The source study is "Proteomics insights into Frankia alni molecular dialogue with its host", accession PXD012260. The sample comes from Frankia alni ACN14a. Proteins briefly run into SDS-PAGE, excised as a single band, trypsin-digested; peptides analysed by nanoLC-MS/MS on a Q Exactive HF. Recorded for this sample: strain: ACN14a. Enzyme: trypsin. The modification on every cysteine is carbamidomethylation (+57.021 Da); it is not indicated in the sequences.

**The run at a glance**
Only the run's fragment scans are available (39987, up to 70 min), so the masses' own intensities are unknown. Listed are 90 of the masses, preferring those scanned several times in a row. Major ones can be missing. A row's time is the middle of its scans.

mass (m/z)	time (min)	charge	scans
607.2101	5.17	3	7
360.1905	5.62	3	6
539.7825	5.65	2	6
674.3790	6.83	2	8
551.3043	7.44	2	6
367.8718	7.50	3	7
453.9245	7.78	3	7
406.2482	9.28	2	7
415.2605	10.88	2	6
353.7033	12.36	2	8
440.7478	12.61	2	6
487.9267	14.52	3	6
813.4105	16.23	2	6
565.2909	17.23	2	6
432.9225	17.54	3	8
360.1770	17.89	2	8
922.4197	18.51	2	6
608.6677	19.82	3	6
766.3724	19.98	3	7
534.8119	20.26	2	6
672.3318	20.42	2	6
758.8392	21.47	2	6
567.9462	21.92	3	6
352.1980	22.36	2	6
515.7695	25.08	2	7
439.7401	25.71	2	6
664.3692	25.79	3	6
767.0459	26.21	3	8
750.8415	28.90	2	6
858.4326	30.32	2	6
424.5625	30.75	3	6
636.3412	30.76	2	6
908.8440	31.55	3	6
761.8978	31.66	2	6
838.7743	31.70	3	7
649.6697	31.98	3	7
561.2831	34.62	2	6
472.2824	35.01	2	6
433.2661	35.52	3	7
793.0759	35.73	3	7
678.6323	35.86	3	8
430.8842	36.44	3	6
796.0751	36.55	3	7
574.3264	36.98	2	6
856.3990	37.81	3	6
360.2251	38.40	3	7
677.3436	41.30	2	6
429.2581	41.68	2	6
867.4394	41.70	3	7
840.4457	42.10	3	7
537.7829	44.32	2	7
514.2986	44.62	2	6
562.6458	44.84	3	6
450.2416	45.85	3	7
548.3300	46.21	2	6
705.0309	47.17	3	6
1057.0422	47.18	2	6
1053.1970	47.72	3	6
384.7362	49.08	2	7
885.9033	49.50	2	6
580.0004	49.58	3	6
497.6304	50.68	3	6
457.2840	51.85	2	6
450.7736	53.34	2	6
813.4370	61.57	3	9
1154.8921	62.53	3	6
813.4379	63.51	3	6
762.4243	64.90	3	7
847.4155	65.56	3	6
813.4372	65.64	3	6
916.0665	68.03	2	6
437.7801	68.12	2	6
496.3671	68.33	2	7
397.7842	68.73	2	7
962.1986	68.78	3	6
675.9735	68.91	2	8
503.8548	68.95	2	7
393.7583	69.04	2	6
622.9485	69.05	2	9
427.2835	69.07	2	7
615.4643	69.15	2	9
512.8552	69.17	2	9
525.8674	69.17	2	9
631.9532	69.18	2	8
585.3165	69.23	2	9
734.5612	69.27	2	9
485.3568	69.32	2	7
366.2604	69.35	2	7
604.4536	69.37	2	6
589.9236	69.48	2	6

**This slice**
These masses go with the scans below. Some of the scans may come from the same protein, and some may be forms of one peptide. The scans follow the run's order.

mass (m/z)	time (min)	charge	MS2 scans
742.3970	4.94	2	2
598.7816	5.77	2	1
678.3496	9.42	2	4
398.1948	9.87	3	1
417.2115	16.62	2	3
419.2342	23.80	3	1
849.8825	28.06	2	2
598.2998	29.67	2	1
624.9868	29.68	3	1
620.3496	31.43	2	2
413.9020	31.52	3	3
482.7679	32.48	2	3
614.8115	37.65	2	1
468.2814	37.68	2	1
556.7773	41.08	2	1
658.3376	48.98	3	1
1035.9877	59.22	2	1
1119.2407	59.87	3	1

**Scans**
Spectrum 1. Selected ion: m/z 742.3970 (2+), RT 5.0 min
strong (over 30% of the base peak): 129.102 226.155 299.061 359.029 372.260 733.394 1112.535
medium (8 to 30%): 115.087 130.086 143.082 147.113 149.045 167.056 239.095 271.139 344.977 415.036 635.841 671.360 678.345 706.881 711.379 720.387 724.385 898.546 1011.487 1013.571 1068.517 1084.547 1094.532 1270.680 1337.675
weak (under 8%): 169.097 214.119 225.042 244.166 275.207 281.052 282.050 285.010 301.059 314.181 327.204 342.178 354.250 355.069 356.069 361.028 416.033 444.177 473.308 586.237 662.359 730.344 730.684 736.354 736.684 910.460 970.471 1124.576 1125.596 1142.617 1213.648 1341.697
Best match: AAAGAEDRPATTPKK
Confidence: very high, 99%
Lower-ranked matches: n/a
Source protein: Small ribosomal subunit protein bS16 (rpsP, Q0RDP2)
Assigned peaks:
ion	m/z
a2	115.087
y1-H2O	129.102
y1-NH3	130.086
b2	143.082
y1	147.113
int(PA)	169.097
b3	214.119
int(PK)	226.155
b4	271.139
y2	275.207
a5	314.181
int(TPK)	327.204
b5	342.178
y3-H2O	354.250
y3	372.260
y4	473.308
y12++	635.841
y13-H2O++	662.359
y13++	671.360
y14++	706.881
prec-H2O++	733.394
y8	898.546
b11	1011.487
y9	1013.571
b12-H2O	1094.532
b12	1112.535
y10-NH3	1125.596
y10	1142.617
y11	1213.648
y12	1270.680
b14	1337.675

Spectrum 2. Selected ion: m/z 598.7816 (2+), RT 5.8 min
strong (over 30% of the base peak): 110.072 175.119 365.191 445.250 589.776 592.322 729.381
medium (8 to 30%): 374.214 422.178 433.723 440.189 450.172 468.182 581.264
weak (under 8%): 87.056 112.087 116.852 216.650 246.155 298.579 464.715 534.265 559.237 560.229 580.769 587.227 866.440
Best match: ESNHHFAGAAR
Confidence: very high, 99%
Lower-ranked matches: n/a
Source protein: ATPase involved in chromosome partitioning (FRAAL4238, Q0RHZ3)
Assigned peaks:
ion	m/z
Imm-N	87.056
Imm-H	110.072
Imm-R-NH3	112.087
y1	175.119
y2	246.155
y7++	365.191
y4	374.214
y8++	433.723
a4	440.189
y5	445.250
b4-H2O	450.172
b4	468.182
y10++	534.265
b5-H2O	587.227
prec-H2O++	589.776
y6	592.322
y7	729.381
y8	866.440

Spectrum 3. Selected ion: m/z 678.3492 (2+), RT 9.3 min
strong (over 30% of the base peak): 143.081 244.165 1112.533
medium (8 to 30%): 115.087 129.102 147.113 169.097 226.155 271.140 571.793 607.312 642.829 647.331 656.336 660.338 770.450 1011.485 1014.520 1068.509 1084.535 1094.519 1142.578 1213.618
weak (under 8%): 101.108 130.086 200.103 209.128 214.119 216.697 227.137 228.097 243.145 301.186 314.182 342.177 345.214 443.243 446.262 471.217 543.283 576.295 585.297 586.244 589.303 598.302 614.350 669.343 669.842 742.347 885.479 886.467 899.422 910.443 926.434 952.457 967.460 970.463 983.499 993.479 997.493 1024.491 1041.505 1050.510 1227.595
Against scan 1, the neutral mass is about 128.10 Da lighter. The peaks in common include scan 1's b2, b3, b4, b5, b11, b12 and y1. Shifted by that mass: that scan's y3 to 244.165 (y2 here), y4 to 345.214 (y3 here), y8 to 770.450 (y7 here), y9 to 885.479 (y8 here), y10 to 1014.520 (y9 here).
Best match: AAAGAEDRPATTPK
Confidence: very high, 99%
Lower-ranked matches: n/a
Source protein: Small ribosomal subunit protein bS16 (rpsP, Q0RDP2)
Assigned peaks:
ion	m/z
Imm-K	101.108
a2	115.087
y1-H2O	129.102
y1-NH3	130.086
b2	143.081
y1	147.113
int(PA)	169.097
int(AAG)	200.103
b3	214.119
y2-H2O	226.155
y2-NH3	227.137
a4	243.145
y2	244.165
b4	271.140
a5	314.182
b5	342.177
y3	345.214
y8++	443.243
y4	446.262
b6	471.217
y10++	543.283
y11++	571.793
b7	586.244
y12-H2O++	598.302
y12++	607.312
y6	614.350
y13++	642.829
prec-H2O++	669.343
prec-NH3++	669.842
b8	742.347
y7	770.450
y8	885.479
b10	910.443
b11-H2O	993.479
y9-NH3	997.493
b11	1011.485
y9	1014.520
a12	1084.535
b12-H2O	1094.519
b12	1112.533
y11	1142.578
y12	1213.618

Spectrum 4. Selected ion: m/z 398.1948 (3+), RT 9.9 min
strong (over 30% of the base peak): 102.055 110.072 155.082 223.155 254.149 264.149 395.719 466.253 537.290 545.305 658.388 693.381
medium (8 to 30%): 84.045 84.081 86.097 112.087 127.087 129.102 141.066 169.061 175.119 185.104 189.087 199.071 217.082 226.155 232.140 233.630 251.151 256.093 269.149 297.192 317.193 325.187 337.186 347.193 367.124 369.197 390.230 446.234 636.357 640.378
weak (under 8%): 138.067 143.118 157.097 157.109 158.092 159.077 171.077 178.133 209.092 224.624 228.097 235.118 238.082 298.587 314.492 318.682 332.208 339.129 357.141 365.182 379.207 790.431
Best match: EGSEPGVAPHGR
Confidence: very high, 99%
Lower-ranked matches: n/a
Source protein: biotin--[biotin carboxyl-carrier protein] ligase (FRAAL1213, Q0RRE5)
Assigned peaks:
ion	m/z
Imm-E-H2O	84.045
a1	102.055
Imm-H	110.072
Imm-R-NH3	112.087
int(PG-CO)	127.087
int(GV-CO)	129.102
int(PG)	155.082
int(GV)	157.097
y1-H2O	157.109
y1-NH3	158.092
a2	159.077
b2-H2O	169.061
y1	175.119
y3++	185.104
int(SE-CO)	189.087
int(SE-H2O)	199.071
int(SE)	217.082
y2	232.140
y4++	233.630
int(PH)	235.118
int(PGV)	254.149
b3-H2O	256.093
y5++	269.149
y6++	318.682
int(PGVA)	325.187
y7++	347.193
y3	369.197
y8++	395.719
y4	466.253
y5	537.290
y6	636.357
y7	693.381
y8	790.431
Probably co-isolated: HLVEAAR, 2+, precursor 398.23. Ions: b2 251.151, y3 317.193, y4 446.234, y5 545.305, y6 658.388

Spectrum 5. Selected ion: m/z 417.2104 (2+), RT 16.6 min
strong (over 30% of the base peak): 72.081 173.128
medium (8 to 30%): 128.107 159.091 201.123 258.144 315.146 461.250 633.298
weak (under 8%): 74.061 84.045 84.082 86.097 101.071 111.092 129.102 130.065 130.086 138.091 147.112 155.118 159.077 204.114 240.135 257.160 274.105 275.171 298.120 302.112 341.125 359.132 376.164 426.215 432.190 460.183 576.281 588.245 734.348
Best match: VTGDWQK
Confidence: very high, 99%
Lower-ranked matches: n/a
Source protein: Small ribosomal subunit protein bS16 (rpsP, Q0RDP2)
Assigned peaks:
ion	m/z
Imm-V	72.081
Imm-T	74.061
Imm-Q-NH3	84.045
Imm-K-NH3	84.082
Imm-Q	101.071
y1-H2O	129.102
y1-NH3	130.086
y1	147.112
int(TG)	159.077
Imm-W	159.091
a2	173.128
b2	201.123
b3-H2O	240.135
y2-H2O	257.160
b3	258.144
int(TGD)	274.105
y2	275.171
int(DW)	302.112
int(WQ)	315.146
int(GDW)	359.132
int(TGDW)	460.183
y3	461.250
y4	576.281
y5	633.298
y6	734.348

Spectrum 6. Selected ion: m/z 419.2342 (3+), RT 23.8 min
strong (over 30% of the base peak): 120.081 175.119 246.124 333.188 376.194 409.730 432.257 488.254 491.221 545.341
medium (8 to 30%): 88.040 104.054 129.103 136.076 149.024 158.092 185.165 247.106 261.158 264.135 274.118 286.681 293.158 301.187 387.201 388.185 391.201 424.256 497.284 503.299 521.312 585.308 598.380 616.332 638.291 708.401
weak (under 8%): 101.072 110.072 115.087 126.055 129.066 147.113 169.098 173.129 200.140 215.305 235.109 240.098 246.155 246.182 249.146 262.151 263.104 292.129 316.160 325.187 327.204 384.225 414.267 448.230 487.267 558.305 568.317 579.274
Best match: FKNLPAPPPM[+15.9949]K
Confidence: very high, 99%
Lower-ranked matches: n/a
Source protein: Small ribosomal subunit protein bS16 (rpsP, Q0RDP2)
Assigned peaks:
ion	m/z
Imm-M	104.054
Imm-F	120.081
y1-H2O	129.103
y1	147.113
y5-CH4SO++	261.158
y5++	293.158
int(NLP)	325.187
y3-CH4SO	327.204
y3	391.201
y4-CH4SO	424.256
y4	488.254
b4	503.299
y5-CH4SO	521.312
y5	585.308
Probably co-isolated: QYLVSAR, 2+, precursor 418.73. Ions: y1 175.119, y2 246.155, b2 292.129, y3 333.188, y4 432.257, y5 545.341, y6 708.401

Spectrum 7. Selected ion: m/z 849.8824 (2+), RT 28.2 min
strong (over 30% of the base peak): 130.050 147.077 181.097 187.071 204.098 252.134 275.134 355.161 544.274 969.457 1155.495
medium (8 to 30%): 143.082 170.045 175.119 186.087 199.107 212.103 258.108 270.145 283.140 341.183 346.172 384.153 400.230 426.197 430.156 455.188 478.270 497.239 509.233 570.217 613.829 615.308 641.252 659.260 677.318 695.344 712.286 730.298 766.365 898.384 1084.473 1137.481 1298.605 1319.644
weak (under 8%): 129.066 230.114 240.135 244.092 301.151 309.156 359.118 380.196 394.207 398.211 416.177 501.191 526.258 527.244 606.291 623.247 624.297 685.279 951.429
Best match: AASADGADAPAADAPTAAGQ
Confidence: very high, 99%
Lower-ranked matches: n/a
Source protein: Small ribosomal subunit protein bS16 (rpsP, Q0RDP2)
Assigned peaks:
ion	m/z
y1-H2O	129.066
y1-NH3	130.050
b2	143.082
y1	147.077
int(PT-H2O)	181.097
y2-H2O	186.087
y2-NH3	187.071
int(PT)	199.107
y2	204.098
b3-H2O	212.103
b3	230.114
int(APA)	240.135
int(ADG)	244.092
int(APT-H2O)	252.134
y3-NH3	258.108
int(APT)	270.145
y3	275.134
b4-H2O	283.140
b4	301.151
int(APTA)	341.183
y4	346.172
int(ADAP)	355.161
int(DGAD)	359.118
b5	416.177
int(PAADA)	426.197
b6-H2O	455.188
y6-H2O	526.258
y6-NH3	527.244
y6	544.274
y7	615.308
b8-H2O	641.252
b8	659.260
b9-H2O	712.286
b9	730.298
b11	898.384
b12-H2O	951.429
y11	969.457
b14-H2O	1137.481
b14	1155.495

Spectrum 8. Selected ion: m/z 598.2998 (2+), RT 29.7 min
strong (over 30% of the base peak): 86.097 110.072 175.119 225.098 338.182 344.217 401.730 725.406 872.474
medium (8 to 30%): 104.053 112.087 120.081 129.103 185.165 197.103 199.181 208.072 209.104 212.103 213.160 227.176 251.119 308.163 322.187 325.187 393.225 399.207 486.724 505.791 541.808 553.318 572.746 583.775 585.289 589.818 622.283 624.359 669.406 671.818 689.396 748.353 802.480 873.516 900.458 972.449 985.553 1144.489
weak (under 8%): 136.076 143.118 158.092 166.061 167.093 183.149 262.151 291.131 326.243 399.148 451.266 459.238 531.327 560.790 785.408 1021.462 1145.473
Best match: MFDDRLATAR
Confidence: very high, 99%
Lower-ranked matches: n/a
Source protein: FMNH2-utilizing oxygenase (FRAAL4884, Q0RG64)
Assigned peaks:
ion	m/z
Imm-L/I	86.097
Imm-M	104.053
Imm-R-NH3	112.087
Imm-F	120.081
y1-NH3	158.092
y1	175.119
a2	251.119
y6++	344.217
y7++	401.730
y8++	459.238
y5	531.327
y6-H2O	669.406
y8-NH3	900.458
b9	1021.462

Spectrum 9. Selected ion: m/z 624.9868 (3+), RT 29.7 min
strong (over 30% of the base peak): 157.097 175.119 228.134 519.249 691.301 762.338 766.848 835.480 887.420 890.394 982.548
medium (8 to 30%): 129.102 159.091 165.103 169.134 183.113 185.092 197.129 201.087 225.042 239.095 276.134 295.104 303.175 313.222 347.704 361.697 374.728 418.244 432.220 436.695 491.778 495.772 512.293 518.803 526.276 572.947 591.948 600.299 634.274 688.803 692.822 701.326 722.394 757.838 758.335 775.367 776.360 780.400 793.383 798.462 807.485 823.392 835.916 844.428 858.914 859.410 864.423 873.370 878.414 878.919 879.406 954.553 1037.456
Best match: SPQGRPVIFQAGDSEAGR as its M+1 isotope
Confidence: very high, 99%
Lower-ranked matches: n/a
Source protein: FMNH2-utilizing oxygenase (FRAAL4884, Q0RG64)
Assigned peaks:
ion	m/z
a2	157.097
int(PV-CO)	169.134
y1	175.119
b2	185.092
int(PV)	197.129
int(EA)	201.087
int(FQ)	276.134
y3	303.175
b7++	361.697
b8++	418.244
y4	432.220
y9-H2O++	436.695
b9++	491.778
y5	519.249
b5	526.276
y6	634.274
y7	691.301
b7	722.394
y8	762.338
y15++	780.400
a8	807.485
b8	835.480
y16-NH3++	835.916
y16++	844.428
y9-NH3	873.370
y9	890.394
a9	954.553
b9	982.548
y10	1037.456

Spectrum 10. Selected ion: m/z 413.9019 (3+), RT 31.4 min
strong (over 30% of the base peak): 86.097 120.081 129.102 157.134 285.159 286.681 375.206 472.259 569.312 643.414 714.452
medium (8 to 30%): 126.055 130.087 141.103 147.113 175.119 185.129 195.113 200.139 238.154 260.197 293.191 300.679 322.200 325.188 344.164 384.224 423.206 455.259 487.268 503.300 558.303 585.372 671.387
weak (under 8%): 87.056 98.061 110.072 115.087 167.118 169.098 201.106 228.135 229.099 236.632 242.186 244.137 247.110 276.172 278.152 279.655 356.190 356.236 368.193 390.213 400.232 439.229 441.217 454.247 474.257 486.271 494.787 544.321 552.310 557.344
Against scan 6, this peptide measures about 16.00 Da lighter. Recurring here: scan 6's b4 and y1. Moved by the same mass, divided by the ion's charge: scan 6's y3 to 375.206, y4 to 472.259, y5 to 569.312, y5++ to 285.159.
Best match: FKNLPAPPPMK
Confidence: very high, 99%
Lower-ranked matches: n/a
Source protein: Small ribosomal subunit protein bS16 (rpsP, Q0RDP2)
Assigned peaks:
ion	m/z
Imm-L/I	86.097
Imm-N	87.056
Imm-F	120.081
y1-H2O	129.102
y1-NH3	130.087
int(PA-CO)	141.103
y1	147.113
int(PP-CO)	167.118
int(PA)	169.098
int(PP)	195.113
int(NL-CO)	200.139
int(PM-CO)	201.106
int(NL)	228.135
int(PM)	229.099
y4++	236.632
b2	276.172
y2	278.152
y5++	285.159
b5++	300.679
int(NLP)	325.188
y3	375.206
b3	390.213
int(PPPM)	423.206
y4-H2O	454.247
y4	472.259
y9-NH3++	474.257
b4-NH3	486.271
b4	503.300
y5	569.312
b6	671.387

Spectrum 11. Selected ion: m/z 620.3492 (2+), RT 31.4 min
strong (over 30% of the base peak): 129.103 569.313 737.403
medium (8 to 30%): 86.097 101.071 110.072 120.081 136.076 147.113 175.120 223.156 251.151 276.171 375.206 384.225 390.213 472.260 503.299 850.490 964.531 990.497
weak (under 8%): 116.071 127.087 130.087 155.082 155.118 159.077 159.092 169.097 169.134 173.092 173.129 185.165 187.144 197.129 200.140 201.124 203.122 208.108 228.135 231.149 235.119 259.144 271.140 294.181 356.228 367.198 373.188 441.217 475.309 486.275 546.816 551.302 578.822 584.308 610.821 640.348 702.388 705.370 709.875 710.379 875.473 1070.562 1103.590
Same neutral mass as scan 10, at another charge and at about the same time. Recurring here: that scan's b2, b3, b4, y1, y3, y4 and y5.
Best match: FKNLPAPPPMK
Confidence: very high, 99%
Lower-ranked matches: n/a
Source protein: Small ribosomal subunit protein bS16 (rpsP, Q0RDP2)
Assigned peaks:
ion	m/z
Imm-L/I	86.097
Imm-F	120.081
y1-H2O	129.103
y1-NH3	130.087
y1	147.113
int(PA)	169.097
int(NL-CO)	200.140
int(NL)	228.135
b2-NH3	259.144
b2	276.171
int(KNL)	356.228
b3-NH3	373.188
y3	375.206
b3	390.213
y4	472.260
b4-NH3	486.275
b4	503.299
y10++	546.816
y5	569.313
y6	640.348
y7	737.403
y8	850.490
y9	964.531

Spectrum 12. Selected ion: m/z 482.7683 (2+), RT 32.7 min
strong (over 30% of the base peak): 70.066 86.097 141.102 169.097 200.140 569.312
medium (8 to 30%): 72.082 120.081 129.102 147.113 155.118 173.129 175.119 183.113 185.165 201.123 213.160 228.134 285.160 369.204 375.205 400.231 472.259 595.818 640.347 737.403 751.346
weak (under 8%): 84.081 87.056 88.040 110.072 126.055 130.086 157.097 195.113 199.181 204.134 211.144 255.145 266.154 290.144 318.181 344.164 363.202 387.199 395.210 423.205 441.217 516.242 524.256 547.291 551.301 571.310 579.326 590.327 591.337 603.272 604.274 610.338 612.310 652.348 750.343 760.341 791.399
Against scan 11, the neutral mass is about 275.16 Da lighter. Recurring here: scan 11's y1, y3, y4, y5, y6 and y7. Moved by the same mass: scan 11's b4 to 228.134 (b2 here).
Best match: NLPAPPPMK
Confidence: very high, 99%
Lower-ranked matches: n/a
Source protein: Small ribosomal subunit protein bS16 (rpsP, Q0RDP2)
Assigned peaks:
ion	m/z
Imm-P	70.066
Imm-K-NH3	84.081
Imm-L/I	86.097
a1	87.056
y1-H2O	129.102
y1-NH3	130.086
int(PA-CO)	141.102
y1	147.113
int(PA)	169.097
int(PP)	195.113
a2	200.140
int(LP)	211.144
b2	228.134
y5++	285.160
int(PAPP)	363.202
y7++	369.204
y3	375.205
int(PPPM)	423.205
y4	472.259
y5	569.312
b6	590.327
y6	640.347
y7	737.403

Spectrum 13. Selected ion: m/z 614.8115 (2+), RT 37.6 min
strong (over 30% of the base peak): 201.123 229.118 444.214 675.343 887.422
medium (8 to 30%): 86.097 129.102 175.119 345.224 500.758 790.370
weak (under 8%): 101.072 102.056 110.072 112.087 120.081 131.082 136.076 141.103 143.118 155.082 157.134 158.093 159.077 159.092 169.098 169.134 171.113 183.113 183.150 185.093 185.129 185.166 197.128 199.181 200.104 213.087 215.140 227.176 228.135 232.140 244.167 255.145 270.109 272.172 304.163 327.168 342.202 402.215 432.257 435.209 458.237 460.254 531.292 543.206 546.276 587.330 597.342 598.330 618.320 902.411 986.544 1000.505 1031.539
Best match: VELPDGSADIGR
Confidence: very high, 99%
Lower-ranked matches: n/a
Source protein: biotin--[biotin carboxyl-carrier protein] ligase (FRAAL1213, Q0RRE5)
Assigned peaks:
ion	m/z
Imm-L/I	86.097
Imm-E	102.056
Imm-R-NH3	112.087
int(SA-CO)	131.082
int(IG-CO)	143.118
y1-NH3	158.093
int(SA)	159.077
int(IG)	171.113
y1	175.119
int(PD-CO)	185.093
a2	201.123
int(PD)	213.087
b2	229.118
y2	232.140
int(PDG)	270.109
b3	342.202
y3	345.224
y9-H2O++	435.209
y9++	444.214
y4	460.254
y10++	500.758
y5	531.292
int(PDGSAD)	543.206
y6	618.320
y7	675.343
y8	790.370
y9	887.422
y10	1000.505

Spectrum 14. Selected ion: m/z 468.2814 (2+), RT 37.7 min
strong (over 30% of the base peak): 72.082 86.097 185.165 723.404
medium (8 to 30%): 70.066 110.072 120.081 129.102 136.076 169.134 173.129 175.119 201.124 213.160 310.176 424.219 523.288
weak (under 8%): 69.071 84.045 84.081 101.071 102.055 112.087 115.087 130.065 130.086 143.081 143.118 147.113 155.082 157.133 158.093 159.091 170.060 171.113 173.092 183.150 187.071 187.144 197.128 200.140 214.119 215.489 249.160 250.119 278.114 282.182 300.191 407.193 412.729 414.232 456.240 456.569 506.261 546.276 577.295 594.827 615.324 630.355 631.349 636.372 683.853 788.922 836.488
Best match: VISIVNYK
Confidence: very high, 99%
Lower-ranked matches: n/a
Source protein: ATPase involved in chromosome partitioning (FRAAL4238, Q0RHZ3)
Assigned peaks:
ion	m/z
Imm-V	72.082
Imm-K-NH3	84.081
Imm-L/I	86.097
y1-H2O	129.102
y1-NH3	130.086
Imm-Y	136.076
y1	147.113
int(IS-CO)	173.129
a2	185.165
int(IS)	201.124
b2	213.160
int(VN)	214.119
int(NY-CO)	250.119
int(NY)	278.114
b3-H2O	282.182
b3	300.191
y2	310.176
y3-NH3	407.193
int(SIVN)	414.232
y3	424.219
y4-NH3	506.261
y4	523.288
y5	636.372
y6	723.404
y7	836.488

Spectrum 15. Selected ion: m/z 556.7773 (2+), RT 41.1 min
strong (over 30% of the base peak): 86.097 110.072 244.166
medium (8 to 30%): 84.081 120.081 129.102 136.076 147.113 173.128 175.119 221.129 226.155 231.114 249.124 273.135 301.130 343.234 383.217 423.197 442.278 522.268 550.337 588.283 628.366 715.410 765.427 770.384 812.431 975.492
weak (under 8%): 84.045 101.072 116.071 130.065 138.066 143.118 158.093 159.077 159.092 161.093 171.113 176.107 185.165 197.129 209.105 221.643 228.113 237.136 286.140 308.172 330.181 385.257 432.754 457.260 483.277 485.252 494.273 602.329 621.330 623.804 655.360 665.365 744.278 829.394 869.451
Best match: HYFDVYLR
Confidence: very high, 99%
Lower-ranked matches: n/a
Source protein: ATPase involved in chromosome partitioning (FRAAL4238, Q0RHZ3)
Assigned peaks:
ion	m/z
Imm-L/I	86.097
Imm-H	110.072
Imm-F	120.081
Imm-Y	136.076
y1-NH3	158.093
y1	175.119
a2	273.135
b2	301.130
y4	550.337
y5	665.365
y6	812.431
y7	975.492

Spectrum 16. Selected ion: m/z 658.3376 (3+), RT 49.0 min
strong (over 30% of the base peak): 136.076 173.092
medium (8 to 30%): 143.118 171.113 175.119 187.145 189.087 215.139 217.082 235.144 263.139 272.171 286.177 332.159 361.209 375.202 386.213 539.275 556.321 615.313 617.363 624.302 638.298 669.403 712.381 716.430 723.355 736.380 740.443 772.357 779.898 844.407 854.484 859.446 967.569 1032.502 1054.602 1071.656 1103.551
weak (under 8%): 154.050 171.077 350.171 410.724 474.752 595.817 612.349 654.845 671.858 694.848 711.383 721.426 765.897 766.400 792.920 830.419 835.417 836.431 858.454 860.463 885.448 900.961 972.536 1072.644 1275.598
Best match: SEYTGTTLREHLGLELPG
Confidence: high, 90%
Lower-ranked matches: n/a
Source protein: FMNH2-utilizing oxygenase (FRAAL4884, Q0RG64)
Assigned peaks:
ion	m/z
Imm-Y	136.076
y2	173.092
a2	189.087
b2	217.082
y3	286.177
b11++	638.298
b12++	694.848
b13++	723.355
b14++	779.898
b15-H2O++	835.417
b16++	900.961
b11	1275.598
Probably co-isolated: VYSINALGLPNR, 2+, precursor 658.87. Ions: y1 175.119, b2 263.139, b3 350.171, y3 386.213, y5 556.321, y6 669.403, y7 740.443, y8 854.484, y9 967.569, y10 1054.602

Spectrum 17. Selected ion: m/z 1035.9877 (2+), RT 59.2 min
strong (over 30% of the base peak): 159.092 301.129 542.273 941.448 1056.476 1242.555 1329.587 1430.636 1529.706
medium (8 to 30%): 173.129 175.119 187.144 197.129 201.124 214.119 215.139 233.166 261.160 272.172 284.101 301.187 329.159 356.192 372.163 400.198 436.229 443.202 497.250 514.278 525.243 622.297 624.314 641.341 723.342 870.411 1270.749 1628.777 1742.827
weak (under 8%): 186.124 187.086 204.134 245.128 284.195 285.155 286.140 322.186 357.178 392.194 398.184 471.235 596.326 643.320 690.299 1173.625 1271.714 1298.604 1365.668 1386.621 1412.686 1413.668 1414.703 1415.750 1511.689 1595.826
Best match: AAWNVVTSWDAFTGENFR
Confidence: very high, 99%
Lower-ranked matches: n/a
Source protein: FMNH2-utilizing oxygenase (FRAAL4884, Q0RG64)
Assigned peaks:
ion	m/z
Imm-W	159.092
int(VT-CO)	173.129
y1	175.119
int(NV-CO)	186.124
int(VT)	201.124
int(NV)	214.119
int(WN)	301.129
y2	322.186
b3	329.159
int(WNV)	400.198
y3	436.229
b4	443.202
int(AWNV)	471.235
a5	514.278
b5-NH3	525.243
b5	542.273
y5	622.297
b6-NH3	624.314
b6	641.341
y6	723.342
y7	870.411
y8	941.448
y9	1056.476
y10	1242.555
y11	1329.587
y12	1430.636
y13-H2O	1511.689
y13	1529.706
y14	1628.777
y15	1742.827

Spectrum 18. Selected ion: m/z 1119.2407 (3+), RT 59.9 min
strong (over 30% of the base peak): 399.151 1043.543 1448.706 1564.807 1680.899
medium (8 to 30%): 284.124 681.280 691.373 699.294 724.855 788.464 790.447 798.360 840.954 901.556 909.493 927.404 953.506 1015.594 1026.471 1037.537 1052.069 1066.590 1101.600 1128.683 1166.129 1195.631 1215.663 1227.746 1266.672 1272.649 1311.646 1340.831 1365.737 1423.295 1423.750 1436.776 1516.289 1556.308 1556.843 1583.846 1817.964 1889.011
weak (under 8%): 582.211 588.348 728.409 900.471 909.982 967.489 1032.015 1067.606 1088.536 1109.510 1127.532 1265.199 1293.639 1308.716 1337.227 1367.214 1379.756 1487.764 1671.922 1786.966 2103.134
Best match: VQPGEDGGSVVEVTLAHPFGIAEIYVGTVTGTR
Confidence: very high, 99%
Lower-ranked matches: n/a
Source protein: Peroxynitrite isomerase (FRAAL0948, Q0RS51)
Assigned peaks:
ion	m/z
int(PGE)	284.124
int(PGED)	399.151
y7	691.373
y8	790.447
y16++	840.954
y17-H2O++	900.471
y17++	909.493
y9	953.506
y20-NH3++	1043.543
y20++	1052.069
y10	1066.590
y21++	1101.600
y22++	1166.129
y11	1195.631
y23++	1215.663
y24++	1265.199
y12	1266.672
y25++	1308.716
y26++	1337.227
y27++	1365.737
y13	1379.756
y14	1436.776
y29++	1487.764
y30++	1516.289
y31-NH3++	1556.308
y31++	1564.807
y15	1583.846
y16	1680.899
y17	1817.964
y18	1889.011
y20	2103.134

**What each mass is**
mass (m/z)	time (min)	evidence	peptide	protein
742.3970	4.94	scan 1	AAAGAEDRPATTPKK	rpsP
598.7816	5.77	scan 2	ESNHHFAGAAR	ATPase involved in chromosome partitioning (Q0RHZ3)
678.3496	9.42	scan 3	AAAGAEDRPATTPK	rpsP
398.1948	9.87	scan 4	EGSEPGVAPHGR	biotin--[biotin carboxyl-carrier protein] ligase (Q0RRE5)
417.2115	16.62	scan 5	VTGDWQK	rpsP
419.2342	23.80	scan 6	FKNLPAPPPM[+15.9949]K	rpsP
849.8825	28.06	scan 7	AASADGADAPAADAPTAAGQ	rpsP
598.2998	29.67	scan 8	MFDDRLATAR	FMNH2-utilizing oxygenase (Q0RG64)
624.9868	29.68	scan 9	SPQGRPVIFQAGDSEAGR as its M+1 isotope	FMNH2-utilizing oxygenase (Q0RG64)
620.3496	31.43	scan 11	FKNLPAPPPMK	rpsP
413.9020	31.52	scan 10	FKNLPAPPPMK	rpsP
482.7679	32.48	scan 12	NLPAPPPMK	rpsP
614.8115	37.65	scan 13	VELPDGSADIGR	biotin--[biotin carboxyl-carrier protein] ligase (Q0RRE5)
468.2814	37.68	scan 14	VISIVNYK	ATPase involved in chromosome partitioning (Q0RHZ3)
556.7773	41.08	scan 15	HYFDVYLR	ATPase involved in chromosome partitioning (Q0RHZ3)
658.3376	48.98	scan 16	SEYTGTTLREHLGLELPG	FMNH2-utilizing oxygenase (Q0RG64)
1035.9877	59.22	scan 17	AAWNVVTSWDAFTGENFR	FMNH2-utilizing oxygenase (Q0RG64)
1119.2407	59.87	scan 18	VQPGEDGGSVVEVTLAHPFGIAEIYVGTVTGTR	FRAAL0948

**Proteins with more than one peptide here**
- Scans 1, 3, 5, 6, 7, 10, 11 and 12: 6 peptides of Small ribosomal subunit protein bS16 (rpsP, Q0RDP2). These scans cover residues 76-93, 111-125 and 129-148 of its 148 residues.
- Scans 2, 14 and 15: 3 peptides of ATPase involved in chromosome partitioning (FRAAL4238, Q0RHZ3). These scans cover residues 3-10, 132-139 and 266-276 of its 311 residues.
- Scans 4 and 13: 2 peptides of biotin--[biotin carboxyl-carrier protein] ligase (FRAAL1213, Q0RRE5). These scans cover residues 117-128 and 302-313 of its 339 residues.
- Scans 8, 9, 16 and 17: 4 peptides of FMNH2-utilizing oxygenase (FRAAL4884, Q0RG64). These scans cover residues 123-140, 209-226, 343-352 and 431-448 of its 448 residues.